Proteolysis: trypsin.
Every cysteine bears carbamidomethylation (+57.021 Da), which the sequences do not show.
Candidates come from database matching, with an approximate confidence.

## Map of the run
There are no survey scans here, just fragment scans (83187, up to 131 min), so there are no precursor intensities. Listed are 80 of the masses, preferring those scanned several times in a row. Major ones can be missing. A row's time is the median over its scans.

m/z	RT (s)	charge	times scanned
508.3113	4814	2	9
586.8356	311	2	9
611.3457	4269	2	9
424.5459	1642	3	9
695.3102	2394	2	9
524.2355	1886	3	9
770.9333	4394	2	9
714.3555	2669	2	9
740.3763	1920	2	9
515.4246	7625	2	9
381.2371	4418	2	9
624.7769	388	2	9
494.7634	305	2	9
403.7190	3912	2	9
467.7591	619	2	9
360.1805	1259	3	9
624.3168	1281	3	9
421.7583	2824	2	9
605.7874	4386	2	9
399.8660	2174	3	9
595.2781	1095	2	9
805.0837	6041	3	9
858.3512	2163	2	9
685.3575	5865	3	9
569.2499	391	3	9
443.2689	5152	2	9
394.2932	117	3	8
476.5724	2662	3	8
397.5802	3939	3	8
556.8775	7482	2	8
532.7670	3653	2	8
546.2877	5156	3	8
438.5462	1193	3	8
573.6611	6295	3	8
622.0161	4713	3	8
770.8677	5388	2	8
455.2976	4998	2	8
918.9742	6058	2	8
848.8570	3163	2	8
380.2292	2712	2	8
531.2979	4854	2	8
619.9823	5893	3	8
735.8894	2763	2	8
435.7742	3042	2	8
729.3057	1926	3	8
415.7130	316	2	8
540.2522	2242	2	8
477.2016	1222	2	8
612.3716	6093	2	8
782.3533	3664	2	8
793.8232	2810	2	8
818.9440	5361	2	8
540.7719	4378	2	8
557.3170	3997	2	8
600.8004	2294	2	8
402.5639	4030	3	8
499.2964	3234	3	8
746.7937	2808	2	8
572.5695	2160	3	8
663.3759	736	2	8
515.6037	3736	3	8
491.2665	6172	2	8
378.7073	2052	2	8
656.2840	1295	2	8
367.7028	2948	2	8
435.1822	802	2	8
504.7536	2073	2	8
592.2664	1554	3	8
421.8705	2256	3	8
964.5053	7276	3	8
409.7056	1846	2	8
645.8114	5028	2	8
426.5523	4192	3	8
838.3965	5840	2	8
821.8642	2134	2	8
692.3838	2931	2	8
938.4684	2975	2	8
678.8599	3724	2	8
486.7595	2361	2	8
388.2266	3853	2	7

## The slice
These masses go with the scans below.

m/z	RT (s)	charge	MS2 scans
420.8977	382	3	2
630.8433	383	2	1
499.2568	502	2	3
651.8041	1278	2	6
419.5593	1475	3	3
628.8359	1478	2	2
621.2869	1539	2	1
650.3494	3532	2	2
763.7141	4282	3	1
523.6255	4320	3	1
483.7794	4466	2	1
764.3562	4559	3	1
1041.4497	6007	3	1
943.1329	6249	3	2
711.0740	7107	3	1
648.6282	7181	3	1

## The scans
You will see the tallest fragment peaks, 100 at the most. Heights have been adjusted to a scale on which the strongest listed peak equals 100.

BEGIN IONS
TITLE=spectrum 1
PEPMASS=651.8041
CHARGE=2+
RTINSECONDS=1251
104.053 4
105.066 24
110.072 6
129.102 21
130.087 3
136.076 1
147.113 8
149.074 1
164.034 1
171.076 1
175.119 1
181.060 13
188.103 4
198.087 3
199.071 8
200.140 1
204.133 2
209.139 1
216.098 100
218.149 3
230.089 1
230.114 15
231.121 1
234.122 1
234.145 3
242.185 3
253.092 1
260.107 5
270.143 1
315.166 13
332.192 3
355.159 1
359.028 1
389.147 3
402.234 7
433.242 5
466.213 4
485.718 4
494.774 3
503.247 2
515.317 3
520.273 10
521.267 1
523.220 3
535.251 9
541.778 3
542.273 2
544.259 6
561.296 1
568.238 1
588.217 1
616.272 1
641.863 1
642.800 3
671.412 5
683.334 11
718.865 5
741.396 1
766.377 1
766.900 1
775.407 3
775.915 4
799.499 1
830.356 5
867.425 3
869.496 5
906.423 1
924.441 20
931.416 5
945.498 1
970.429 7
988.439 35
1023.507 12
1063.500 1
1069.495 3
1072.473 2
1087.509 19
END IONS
Ranking: none found

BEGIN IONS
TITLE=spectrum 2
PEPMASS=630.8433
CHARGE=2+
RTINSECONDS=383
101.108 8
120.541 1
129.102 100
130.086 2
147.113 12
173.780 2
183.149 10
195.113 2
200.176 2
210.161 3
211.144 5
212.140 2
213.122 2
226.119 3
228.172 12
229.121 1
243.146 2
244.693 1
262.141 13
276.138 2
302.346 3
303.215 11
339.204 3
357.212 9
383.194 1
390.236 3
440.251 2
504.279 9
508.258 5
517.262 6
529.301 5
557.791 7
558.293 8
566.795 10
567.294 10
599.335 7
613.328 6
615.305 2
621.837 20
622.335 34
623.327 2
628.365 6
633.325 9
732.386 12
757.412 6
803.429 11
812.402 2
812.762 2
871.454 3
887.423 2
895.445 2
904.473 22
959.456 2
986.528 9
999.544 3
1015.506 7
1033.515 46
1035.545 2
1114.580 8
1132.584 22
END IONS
Ranking:
1. KVETAVENKDK	99%
Ion assignments: 147.113 is y1, 262.141 is y2, 390.236 is y3, 504.279 is y4, 633.325 is y5, 732.386 is y6, 803.429 is y7, 904.473 is y8, 1033.515 is y9, 517.262 is y9 2+, 1132.584 is y10, 566.795 is y10 2+, 228.172 is b2, 357.212 is b3, 529.301 is b5, 628.365 is b6, 757.412 is b7, 871.454 is b8, 999.544 is b9, 1114.580 is b10, 557.791 is b10 2+, 129.102 is y1-H2O, 130.086 is y1-NH3, 615.305 is y5-H2O, 1015.506 is y9-H2O, 508.258 is y9-H2O 2+, 558.293 is y10-NH3 2+, 210.161 is b2-H2O, 211.144 is b2-NH3, 339.204 is b3-H2O, 440.251 is b4-H2O, 101.108 is a1, 200.176 is a2, 621.837 is parent-H2O 2+, 622.335 is parent-NH3 2+, 229.121 is int(VE), 243.146 is int(NK), 567.294 is y10 2+ isotope

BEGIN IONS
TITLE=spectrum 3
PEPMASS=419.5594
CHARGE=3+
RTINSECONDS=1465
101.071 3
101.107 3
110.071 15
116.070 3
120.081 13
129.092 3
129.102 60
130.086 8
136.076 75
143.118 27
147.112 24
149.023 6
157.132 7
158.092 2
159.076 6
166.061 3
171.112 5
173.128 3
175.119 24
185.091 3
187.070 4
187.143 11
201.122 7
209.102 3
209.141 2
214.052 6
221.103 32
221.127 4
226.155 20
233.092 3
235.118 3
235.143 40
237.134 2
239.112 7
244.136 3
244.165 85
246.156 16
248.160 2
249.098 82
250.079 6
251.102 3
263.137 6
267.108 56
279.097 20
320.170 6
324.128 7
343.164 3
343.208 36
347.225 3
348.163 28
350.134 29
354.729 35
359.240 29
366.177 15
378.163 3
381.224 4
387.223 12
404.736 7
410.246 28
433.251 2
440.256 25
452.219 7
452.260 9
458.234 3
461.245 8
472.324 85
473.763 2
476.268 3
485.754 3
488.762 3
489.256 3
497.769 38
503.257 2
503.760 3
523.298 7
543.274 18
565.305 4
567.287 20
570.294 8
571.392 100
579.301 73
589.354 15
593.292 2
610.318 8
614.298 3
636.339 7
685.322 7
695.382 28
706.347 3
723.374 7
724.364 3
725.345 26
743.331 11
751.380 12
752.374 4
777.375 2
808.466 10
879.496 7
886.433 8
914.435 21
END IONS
Ranking:
1. VYDALKDAHPK	99%
Ion assignments: 147.112 is y1, 244.165 is y2, 381.224 is y3, 452.260 is y4, 567.287 is y5, 695.382 is y6, 808.466 is y7, 404.736 is y7 2+, 879.496 is y8, 440.256 is y8 2+, 497.769 is y9 2+, 579.301 is y10 2+, 263.137 is b2, 378.163 is b3, 129.102 is y1-H2O, 130.086 is y1-NH3, 226.155 is y2-H2O, 488.762 is y9-H2O 2+, 489.256 is y9-NH3 2+, 570.294 is y10-H2O 2+, 235.143 is a2, 324.128 is int(DAH), 350.134 is int(YDA), 101.107 is immonium K, 110.071 is immonium H, 136.076 is immonium Y

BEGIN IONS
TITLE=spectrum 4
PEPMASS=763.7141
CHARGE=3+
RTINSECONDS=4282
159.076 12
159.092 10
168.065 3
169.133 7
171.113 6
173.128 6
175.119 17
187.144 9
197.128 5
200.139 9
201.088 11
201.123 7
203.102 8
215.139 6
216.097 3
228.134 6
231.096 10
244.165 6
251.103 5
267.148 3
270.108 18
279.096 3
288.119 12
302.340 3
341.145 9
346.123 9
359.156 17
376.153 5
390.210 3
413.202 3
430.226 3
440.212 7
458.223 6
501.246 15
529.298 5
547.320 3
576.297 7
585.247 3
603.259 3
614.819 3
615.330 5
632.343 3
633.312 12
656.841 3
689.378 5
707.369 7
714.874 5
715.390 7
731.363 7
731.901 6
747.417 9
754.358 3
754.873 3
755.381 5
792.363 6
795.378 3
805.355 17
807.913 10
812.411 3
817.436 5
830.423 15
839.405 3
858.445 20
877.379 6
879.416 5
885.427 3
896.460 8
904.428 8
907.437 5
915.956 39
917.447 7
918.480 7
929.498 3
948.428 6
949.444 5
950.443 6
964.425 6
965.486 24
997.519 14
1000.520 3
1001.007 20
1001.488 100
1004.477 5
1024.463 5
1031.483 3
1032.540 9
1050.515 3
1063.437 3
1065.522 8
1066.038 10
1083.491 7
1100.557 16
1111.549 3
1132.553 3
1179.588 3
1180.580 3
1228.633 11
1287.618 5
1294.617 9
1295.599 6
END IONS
Ranking:
1. TEGGATLTVREDQ(+0.98)VFPMNPPK via the M+1 peak	40%
2. other	60%
Ion assignments: 244.165 is y2, 171.113 is y3 2+, 228.134 is y4 2+, 929.498 is y8, 1001.007 is y18 2+, 231.096 is b2, 288.119 is b3, 731.363 is b8, 830.423 is b9, 917.447 is b17 2+, 270.108 is b3-H2O, 812.411 is b9-H2O, 203.102 is a2

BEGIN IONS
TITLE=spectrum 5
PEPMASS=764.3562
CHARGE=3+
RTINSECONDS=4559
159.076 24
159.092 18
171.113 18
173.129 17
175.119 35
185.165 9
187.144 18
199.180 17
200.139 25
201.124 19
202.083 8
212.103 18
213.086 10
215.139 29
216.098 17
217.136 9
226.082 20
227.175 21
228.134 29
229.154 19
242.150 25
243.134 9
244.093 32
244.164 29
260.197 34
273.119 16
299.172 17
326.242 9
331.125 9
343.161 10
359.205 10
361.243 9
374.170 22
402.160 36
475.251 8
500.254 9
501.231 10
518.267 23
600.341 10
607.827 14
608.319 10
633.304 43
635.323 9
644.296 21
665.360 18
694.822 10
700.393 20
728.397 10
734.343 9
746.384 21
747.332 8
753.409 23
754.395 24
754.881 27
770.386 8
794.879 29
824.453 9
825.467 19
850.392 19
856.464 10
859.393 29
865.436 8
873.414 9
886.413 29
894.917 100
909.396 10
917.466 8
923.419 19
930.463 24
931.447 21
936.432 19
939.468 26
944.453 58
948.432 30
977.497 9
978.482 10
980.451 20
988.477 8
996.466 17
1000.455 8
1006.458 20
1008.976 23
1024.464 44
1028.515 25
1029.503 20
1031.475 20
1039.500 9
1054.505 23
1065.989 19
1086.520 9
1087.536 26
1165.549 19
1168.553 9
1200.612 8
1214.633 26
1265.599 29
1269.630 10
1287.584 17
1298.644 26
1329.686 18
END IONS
Ranking: no peptide assigned

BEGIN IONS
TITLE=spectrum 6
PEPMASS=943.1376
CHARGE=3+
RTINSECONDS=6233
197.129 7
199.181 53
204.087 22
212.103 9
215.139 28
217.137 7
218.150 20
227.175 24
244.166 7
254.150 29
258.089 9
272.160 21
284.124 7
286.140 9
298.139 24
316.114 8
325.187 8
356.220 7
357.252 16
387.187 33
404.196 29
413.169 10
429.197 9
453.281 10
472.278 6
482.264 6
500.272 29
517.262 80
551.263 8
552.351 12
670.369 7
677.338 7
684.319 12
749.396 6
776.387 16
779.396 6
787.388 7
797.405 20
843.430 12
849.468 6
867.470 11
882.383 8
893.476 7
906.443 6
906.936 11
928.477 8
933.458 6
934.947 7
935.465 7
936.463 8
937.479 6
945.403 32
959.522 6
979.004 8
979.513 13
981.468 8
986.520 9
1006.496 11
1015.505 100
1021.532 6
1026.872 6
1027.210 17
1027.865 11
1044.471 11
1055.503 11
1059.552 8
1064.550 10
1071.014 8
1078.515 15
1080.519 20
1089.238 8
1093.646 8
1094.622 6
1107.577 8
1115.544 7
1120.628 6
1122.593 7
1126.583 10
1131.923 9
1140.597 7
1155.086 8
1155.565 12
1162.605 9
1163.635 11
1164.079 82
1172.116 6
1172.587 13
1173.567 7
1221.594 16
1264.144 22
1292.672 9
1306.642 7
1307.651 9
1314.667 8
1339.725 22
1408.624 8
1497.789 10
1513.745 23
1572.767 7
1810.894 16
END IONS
Ranking:
1. ITGLDPAEPCFQGTPELVRLDPSDAK via the M+1 peak	90%
Ion assignments: 218.150 is y2, 517.262 is y5, 1339.725 is y12, 670.369 is y12 2+, 1497.789 is y14, 749.396 is y14 2+, 1015.505 is y18 2+, 1115.544 is y20 2+, 1164.079 is y21 2+, 1221.594 is y22 2+, 1306.642 is y24 2+, 215.139 is b2, 272.160 is b3, 500.272 is b5, 797.405 is b8, 1155.565 is b21 2+, 1006.496 is y18-H2O 2+, 1071.014 is y19-H2O 2+, 197.129 is b2-H2O, 254.150 is b3-H2O, 482.264 is b5-H2O, 779.396 is b8-H2O, 244.166 is a3, 472.278 is a5, 284.124 is int(DPA), 286.140 is int(GLD), 298.139 is int(PAE), 387.187 is int(TGLD), 413.169 is int(DPAE)

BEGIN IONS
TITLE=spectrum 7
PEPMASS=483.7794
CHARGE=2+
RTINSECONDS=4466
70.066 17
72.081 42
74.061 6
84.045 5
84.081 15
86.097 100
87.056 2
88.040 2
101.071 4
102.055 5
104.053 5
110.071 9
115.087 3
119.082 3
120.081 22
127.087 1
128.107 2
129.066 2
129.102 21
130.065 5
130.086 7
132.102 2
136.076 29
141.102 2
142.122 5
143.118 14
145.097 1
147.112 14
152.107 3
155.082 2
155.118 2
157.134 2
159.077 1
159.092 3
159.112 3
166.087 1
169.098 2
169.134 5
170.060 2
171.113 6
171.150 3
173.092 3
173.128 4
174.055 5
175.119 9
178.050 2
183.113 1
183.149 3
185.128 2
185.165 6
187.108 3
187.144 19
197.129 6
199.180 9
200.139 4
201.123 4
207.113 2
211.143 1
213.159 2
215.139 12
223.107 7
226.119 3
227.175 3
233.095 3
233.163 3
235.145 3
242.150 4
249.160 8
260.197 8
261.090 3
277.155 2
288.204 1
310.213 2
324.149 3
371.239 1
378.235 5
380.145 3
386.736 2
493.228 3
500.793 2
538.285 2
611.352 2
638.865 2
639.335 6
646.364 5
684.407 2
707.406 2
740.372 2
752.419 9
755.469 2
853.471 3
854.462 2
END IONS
Ranking:
1. LTLTYDLK	99%
Ion assignments: 147.112 is y1, 260.197 is y2, 538.285 is y4, 639.335 is y5, 752.419 is y6, 853.471 is y7, 215.139 is b2, 129.102 is y1-H2O, 130.086 is y1-NH3, 197.129 is b2-H2O, 310.213 is b3-H2O, 187.144 is a2, 380.145 is int(TYD), 493.228 is int(LTYD), 74.061 is immonium T, 84.081 is immonium K-NH3, 86.097 is immonium L/I, 88.040 is immonium D, 136.076 is immonium Y

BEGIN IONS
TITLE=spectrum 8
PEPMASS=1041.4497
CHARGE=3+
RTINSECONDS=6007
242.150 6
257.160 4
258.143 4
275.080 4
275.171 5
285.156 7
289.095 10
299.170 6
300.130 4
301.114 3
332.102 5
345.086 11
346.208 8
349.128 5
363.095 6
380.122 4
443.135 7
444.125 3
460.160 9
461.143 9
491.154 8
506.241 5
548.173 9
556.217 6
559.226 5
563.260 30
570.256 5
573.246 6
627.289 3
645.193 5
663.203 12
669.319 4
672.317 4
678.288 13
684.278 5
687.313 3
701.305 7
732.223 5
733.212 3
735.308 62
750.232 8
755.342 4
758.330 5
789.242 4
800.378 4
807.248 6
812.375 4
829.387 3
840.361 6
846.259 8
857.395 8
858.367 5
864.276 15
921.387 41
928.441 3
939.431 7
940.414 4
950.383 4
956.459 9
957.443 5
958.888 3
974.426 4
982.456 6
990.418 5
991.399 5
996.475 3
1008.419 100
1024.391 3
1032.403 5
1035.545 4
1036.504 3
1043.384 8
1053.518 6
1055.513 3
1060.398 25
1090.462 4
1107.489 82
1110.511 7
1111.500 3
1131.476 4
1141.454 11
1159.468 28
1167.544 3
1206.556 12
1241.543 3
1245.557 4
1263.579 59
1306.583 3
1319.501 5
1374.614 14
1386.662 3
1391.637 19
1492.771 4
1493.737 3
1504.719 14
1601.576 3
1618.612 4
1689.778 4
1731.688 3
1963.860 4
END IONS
Ranking:
1. DSCQGDSGGPVVCNGQLQGVVSWGDGCAQK	99%
Ion assignments: 275.171 is y2, 346.208 is y3, 506.241 is y4, 563.260 is y5, 678.288 is y6, 735.308 is y7, 921.387 is y8, 1008.419 is y9, 1107.489 is y10, 1206.556 is y11, 1263.579 is y12, 1391.637 is y13, 1504.719 is y14, 1963.860 is y18, 363.095 is b3, 491.154 is b4, 548.173 is b5, 663.203 is b6, 750.232 is b7, 807.248 is b8, 864.276 is b9, 1060.398 is b11, 1159.468 is b12, 1319.501 is b13, 1618.612 is b16, 1731.688 is b17, 257.160 is y2-H2O, 258.143 is y2-NH3, 990.418 is y9-H2O, 991.399 is y9-NH3, 1090.462 is y10-NH3, 1245.557 is y12-H2O, 1374.614 is y13-NH3, 687.313 is y13-H2O 2+, 345.086 is b3-H2O, 645.193 is b6-H2O, 732.223 is b7-H2O, 733.212 is b7-NH3, 789.242 is b8-H2O, 846.259 is b9-H2O, 1043.384 is b11-NH3, 1141.454 is b12-H2O, 1032.403 is a11, 1131.476 is a12, 242.150 is int(QL), 275.080 is int(CN), 285.156 is int(QGV), 289.095 is int(CQ), 299.170 is int(GQL), 300.130 is int(NGQ), 301.114 is int(QGD), 332.102 is int(CNG), 460.160 is int(CNGQ), 461.143 is int(CQGD), 627.289 is int(PVVCNG)

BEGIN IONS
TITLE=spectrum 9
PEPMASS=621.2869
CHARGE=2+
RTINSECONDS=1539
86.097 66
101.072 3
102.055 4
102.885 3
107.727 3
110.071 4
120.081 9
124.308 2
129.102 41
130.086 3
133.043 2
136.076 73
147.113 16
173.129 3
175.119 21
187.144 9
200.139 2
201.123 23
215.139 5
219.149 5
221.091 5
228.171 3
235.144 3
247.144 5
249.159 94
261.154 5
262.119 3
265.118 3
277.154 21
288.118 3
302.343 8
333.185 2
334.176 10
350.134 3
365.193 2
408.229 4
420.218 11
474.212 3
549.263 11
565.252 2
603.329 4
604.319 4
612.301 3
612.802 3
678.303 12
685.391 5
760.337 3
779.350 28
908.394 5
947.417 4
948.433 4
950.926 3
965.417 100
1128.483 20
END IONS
Ranking:
1. IYGETEESSAR	99%
Ion assignments: 175.119 is y1, 333.185 is y3, 420.218 is y4, 549.263 is y5, 678.303 is y6, 779.350 is y7, 908.394 is y8, 965.417 is y9, 1128.483 is y10, 277.154 is b2, 334.176 is b3, 474.212 is y9-H2O 2+, 249.159 is a2, 221.091 is int(YG), 288.118 is int(GET), 350.134 is int(YGE), 86.097 is immonium L/I, 102.055 is immonium E, 136.076 is immonium Y

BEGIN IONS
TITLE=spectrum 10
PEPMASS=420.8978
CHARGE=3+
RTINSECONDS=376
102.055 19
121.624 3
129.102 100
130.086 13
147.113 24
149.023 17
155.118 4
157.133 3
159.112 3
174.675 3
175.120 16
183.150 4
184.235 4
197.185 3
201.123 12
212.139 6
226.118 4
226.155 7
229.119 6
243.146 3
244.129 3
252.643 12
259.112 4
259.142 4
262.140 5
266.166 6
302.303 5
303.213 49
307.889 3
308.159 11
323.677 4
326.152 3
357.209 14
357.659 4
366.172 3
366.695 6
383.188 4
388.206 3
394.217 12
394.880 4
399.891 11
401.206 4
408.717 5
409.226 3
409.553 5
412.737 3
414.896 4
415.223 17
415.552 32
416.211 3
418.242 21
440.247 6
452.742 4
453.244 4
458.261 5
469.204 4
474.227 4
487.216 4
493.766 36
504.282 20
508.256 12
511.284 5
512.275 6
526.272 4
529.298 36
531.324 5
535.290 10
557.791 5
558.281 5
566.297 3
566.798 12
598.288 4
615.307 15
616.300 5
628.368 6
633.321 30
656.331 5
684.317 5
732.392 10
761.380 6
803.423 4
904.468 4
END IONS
Same neutral mass as scan 2, at another charge and at about the same time. Recurring here: that scan's y1, y2, y4, y5, y6, y7, y8 and y10 2+.
Ranking:
1. KVETAVENKDK	99%
Ion assignments: 147.113 is y1, 262.140 is y2, 504.282 is y4, 252.643 is y4 2+, 633.321 is y5, 732.392 is y6, 366.695 is y6 2+, 803.423 is y7, 904.468 is y8, 452.742 is y8 2+, 566.798 is y10 2+, 357.209 is b3, 458.261 is b4, 529.298 is b5, 628.368 is b6, 557.791 is b10 2+, 129.102 is y1-H2O, 130.086 is y1-NH3, 244.129 is y2-H2O, 615.307 is y5-H2O, 616.300 is y5-NH3, 308.159 is y5-H2O 2+, 508.256 is y9-H2O 2+, 558.281 is y10-NH3 2+, 440.247 is b4-H2O, 511.284 is b5-H2O, 512.275 is b5-NH3, 414.896 is parent-H2O 3+, 415.223 is parent-NH3 3+, 401.206 is int(VETA), 487.216 is int(ENKD), 102.055 is immonium E, 453.244 is y8 2+ isotope

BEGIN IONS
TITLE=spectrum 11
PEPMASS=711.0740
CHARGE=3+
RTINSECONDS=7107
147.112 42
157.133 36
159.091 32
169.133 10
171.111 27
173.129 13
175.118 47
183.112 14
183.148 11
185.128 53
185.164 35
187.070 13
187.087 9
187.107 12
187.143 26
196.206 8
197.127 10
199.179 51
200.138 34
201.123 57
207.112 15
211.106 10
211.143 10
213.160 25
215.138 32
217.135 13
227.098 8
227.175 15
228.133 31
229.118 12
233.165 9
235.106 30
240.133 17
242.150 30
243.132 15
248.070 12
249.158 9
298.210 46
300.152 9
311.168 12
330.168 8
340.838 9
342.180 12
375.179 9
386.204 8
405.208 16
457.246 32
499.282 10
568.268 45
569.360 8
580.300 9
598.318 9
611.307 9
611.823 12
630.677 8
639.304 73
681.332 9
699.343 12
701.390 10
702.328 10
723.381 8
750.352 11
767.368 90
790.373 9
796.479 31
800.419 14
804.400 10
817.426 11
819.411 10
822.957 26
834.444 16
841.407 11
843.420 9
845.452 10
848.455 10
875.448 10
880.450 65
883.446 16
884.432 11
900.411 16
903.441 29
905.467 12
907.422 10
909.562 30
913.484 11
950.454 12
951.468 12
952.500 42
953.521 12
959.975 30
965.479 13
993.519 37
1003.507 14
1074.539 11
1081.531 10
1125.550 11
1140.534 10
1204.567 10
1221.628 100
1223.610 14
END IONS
Ranking:
1. IAIITGLNLPMLIQAYTER via the M+1 peak	99%
Ion assignments: 175.118 is y1, 405.208 is y3, 568.268 is y4, 639.304 is y5, 767.368 is y6, 880.450 is y7, 993.519 is y8, 1221.628 is y10, 611.307 is y10 2+, 185.128 is b2, 298.210 is b3, 569.360 is b6, 796.479 is b8, 909.562 is b9, 750.352 is y6-NH3, 375.179 is y6-H2O 2+, 157.133 is a2, 342.180 is int(LPM), 386.204 is int(TGLN)

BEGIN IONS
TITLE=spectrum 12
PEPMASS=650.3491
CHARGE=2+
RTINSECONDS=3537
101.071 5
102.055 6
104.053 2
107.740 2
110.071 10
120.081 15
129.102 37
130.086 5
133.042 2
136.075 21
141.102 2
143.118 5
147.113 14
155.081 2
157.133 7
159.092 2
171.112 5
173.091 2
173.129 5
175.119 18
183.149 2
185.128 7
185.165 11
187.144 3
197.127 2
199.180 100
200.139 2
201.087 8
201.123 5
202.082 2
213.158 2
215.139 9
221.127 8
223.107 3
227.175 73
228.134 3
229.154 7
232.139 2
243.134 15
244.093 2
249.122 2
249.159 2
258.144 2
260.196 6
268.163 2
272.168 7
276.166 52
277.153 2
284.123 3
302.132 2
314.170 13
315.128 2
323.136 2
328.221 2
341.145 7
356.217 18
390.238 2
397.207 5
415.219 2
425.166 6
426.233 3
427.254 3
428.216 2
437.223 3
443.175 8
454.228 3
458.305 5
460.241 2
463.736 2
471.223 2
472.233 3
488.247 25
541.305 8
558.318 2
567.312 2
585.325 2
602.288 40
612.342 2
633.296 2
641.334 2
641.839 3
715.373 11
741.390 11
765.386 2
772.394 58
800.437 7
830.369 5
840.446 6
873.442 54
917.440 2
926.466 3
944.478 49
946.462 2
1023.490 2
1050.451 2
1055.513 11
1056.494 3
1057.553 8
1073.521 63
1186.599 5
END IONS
Ranking: no peptide assigned

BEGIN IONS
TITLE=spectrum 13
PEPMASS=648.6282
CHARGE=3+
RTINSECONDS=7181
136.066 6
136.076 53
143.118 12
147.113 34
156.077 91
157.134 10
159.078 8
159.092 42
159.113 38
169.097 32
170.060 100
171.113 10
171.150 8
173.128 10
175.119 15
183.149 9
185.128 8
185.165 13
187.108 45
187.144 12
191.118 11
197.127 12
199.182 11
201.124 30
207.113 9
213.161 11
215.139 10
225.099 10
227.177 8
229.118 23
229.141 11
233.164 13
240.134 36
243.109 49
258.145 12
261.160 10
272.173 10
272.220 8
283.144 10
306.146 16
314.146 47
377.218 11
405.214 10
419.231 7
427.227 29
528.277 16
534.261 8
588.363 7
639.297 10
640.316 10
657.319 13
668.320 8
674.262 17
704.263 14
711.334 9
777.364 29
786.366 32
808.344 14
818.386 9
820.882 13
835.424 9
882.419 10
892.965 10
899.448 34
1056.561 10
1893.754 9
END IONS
Ranking: not identified

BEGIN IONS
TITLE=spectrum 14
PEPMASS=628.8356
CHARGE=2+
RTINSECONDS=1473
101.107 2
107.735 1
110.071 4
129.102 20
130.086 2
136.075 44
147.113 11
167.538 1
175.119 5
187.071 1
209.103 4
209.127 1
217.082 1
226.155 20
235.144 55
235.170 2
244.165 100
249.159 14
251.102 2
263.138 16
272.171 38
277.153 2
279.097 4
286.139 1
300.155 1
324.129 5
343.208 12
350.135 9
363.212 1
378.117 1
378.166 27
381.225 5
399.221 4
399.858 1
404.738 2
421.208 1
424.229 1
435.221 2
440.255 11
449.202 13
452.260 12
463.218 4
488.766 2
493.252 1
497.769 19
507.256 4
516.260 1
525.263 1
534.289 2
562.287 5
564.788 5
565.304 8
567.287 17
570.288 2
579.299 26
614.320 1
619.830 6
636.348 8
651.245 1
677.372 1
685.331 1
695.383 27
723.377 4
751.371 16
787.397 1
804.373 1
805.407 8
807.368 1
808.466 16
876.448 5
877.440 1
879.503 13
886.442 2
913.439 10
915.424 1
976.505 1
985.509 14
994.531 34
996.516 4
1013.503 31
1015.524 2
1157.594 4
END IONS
The same neutral mass as scan 3, at another charge and at about the same time. Recurring here: that scan's y5, y6, y7, y7 2+, y8, y8 2+, y9 2+ and y10 2+.
Ranking:
1. VYDALKDAHPK	99%
Ion assignments: 147.113 is y1, 244.165 is y2, 381.225 is y3, 452.260 is y4, 567.287 is y5, 695.383 is y6, 808.466 is y7, 404.738 is y7 2+, 879.503 is y8, 440.255 is y8 2+, 994.531 is y9, 497.769 is y9 2+, 1157.594 is y10, 579.299 is y10 2+, 263.138 is b2, 378.166 is b3, 449.202 is b4, 562.287 is b5, 805.407 is b7, 876.448 is b8, 1013.503 is b9, 507.256 is b9 2+, 129.102 is y1-H2O, 130.086 is y1-NH3, 226.155 is y2-H2O, 363.212 is y3-H2O, 677.372 is y6-H2O, 488.766 is y9-H2O 2+, 787.397 is b7-H2O, 235.144 is a2, 421.208 is a4, 534.289 is a5, 985.509 is a9, 619.830 is parent-H2O 2+, 187.071 is int(DA), 209.103 is int(AH), 251.102 is int(YD-CO), 279.097 is int(YD), 300.155 is int(DAL), 324.129 is int(DAH), 350.135 is int(YDA), 463.218 is int(YDAL), 101.107 is immonium K, 110.071 is immonium H, 136.075 is immonium Y

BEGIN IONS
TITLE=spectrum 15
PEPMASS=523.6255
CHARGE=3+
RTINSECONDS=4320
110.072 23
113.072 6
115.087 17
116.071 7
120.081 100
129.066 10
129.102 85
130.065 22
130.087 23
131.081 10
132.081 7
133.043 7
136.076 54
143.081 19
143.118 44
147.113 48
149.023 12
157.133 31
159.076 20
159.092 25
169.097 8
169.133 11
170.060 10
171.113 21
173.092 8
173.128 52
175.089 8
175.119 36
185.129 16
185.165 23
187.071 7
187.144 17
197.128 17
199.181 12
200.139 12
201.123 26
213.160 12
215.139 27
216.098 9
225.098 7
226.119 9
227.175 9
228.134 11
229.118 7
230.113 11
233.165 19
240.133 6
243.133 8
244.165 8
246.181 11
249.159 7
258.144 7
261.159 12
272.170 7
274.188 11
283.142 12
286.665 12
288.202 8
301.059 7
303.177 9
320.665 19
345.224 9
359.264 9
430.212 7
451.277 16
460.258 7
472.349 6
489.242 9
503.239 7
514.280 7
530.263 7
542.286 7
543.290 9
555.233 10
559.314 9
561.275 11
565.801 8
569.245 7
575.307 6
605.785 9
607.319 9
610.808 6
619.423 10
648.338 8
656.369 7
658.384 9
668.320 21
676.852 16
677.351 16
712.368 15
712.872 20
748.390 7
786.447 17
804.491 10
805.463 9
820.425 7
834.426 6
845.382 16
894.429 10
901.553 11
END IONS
Ranking:
1. VASHCLPGQFIIVK	99%
Ion assignments: 147.113 is y1, 246.181 is y2, 359.264 is y3, 472.349 is y4, 619.423 is y5, 804.491 is y7, 901.553 is y8, 451.277 is y8 2+, 656.369 is y11 2+, 171.113 is b2, 258.144 is b3, 555.233 is b5, 668.320 is b6, 129.102 is y1-H2O, 130.087 is y1-NH3, 240.133 is b3-H2O, 143.118 is a2, 283.142 is int(PGQ), 430.212 is int(PGQF), 543.290 is int(PGQFI), 110.072 is immonium H, 120.081 is immonium F, 133.043 is immonium C(cam)

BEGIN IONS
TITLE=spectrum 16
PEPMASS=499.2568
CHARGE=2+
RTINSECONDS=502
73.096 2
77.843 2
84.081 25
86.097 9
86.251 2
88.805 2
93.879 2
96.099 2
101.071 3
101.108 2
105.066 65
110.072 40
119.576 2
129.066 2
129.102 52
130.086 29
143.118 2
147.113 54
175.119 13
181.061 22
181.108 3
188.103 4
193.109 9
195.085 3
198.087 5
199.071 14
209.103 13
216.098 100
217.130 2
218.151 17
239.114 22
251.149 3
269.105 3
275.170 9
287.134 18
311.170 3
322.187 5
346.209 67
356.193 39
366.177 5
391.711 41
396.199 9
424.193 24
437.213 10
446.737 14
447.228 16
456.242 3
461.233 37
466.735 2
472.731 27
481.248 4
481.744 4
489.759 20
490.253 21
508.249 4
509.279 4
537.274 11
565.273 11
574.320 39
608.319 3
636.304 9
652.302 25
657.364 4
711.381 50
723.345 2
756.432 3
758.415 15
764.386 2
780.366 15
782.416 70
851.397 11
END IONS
Ranking:
1. SQAHIDAGAK	65%
2. SQAHLDAGAK	30%
These differ only by I and L, which have the same mass.
Ion assignments (top candidate): 147.113 is y1, 218.151 is y2, 275.170 is y3, 346.209 is y4, 461.233 is y5, 574.320 is y6, 711.381 is y7, 356.193 is y7 2+, 782.416 is y8, 391.711 is y8 2+, 216.098 is b2, 287.134 is b3, 424.193 is b4, 537.274 is b5, 652.302 is b6, 723.345 is b7, 780.366 is b8, 851.397 is b9, 129.102 is y1-H2O, 130.086 is y1-NH3, 446.737 is y9-H2O 2+, 447.228 is y9-NH3 2+, 198.087 is b2-H2O, 199.071 is b2-NH3, 188.103 is a2, 396.199 is a4, 509.279 is a5, 490.253 is parent-H2O 2+, 129.066 is int(AG), 181.108 is int(AH-CO), 209.103 is int(AH), 251.149 is int(HI), 322.187 is int(AHI), 366.177 is int(HID), 437.213 is int(AHID), 84.081 is immonium K-NH3, 86.097 is immonium L/I, 101.071 is immonium Q, 101.108 is immonium K, 110.072 is immonium H

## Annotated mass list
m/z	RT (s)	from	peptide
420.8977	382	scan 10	KVETAVENKDK
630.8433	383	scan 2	KVETAVENKDK
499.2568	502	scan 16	SQAHIDAGAK (I or L uncertain)
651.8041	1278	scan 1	unlabelled
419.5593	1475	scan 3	VYDALKDAHPK
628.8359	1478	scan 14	VYDALKDAHPK
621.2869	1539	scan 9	IYGETEESSAR
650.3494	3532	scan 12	unlabelled
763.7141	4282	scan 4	TEGGATLTVREDQ(+0.98)VFPMNPPK via the M+1 peak (only a guess)
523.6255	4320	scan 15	VASHCLPGQFIIVK
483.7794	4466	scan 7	LTLTYDLK
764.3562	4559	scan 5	unlabelled
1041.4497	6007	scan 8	DSCQGDSGGPVVCNGQLQGVVSWGDGCAQK
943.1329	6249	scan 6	ITGLDPAEPCFQGTPELVRLDPSDAK via the M+1 peak
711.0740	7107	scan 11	IAIITGLNLPMLIQAYTER via the M+1 peak
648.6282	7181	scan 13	unlabelled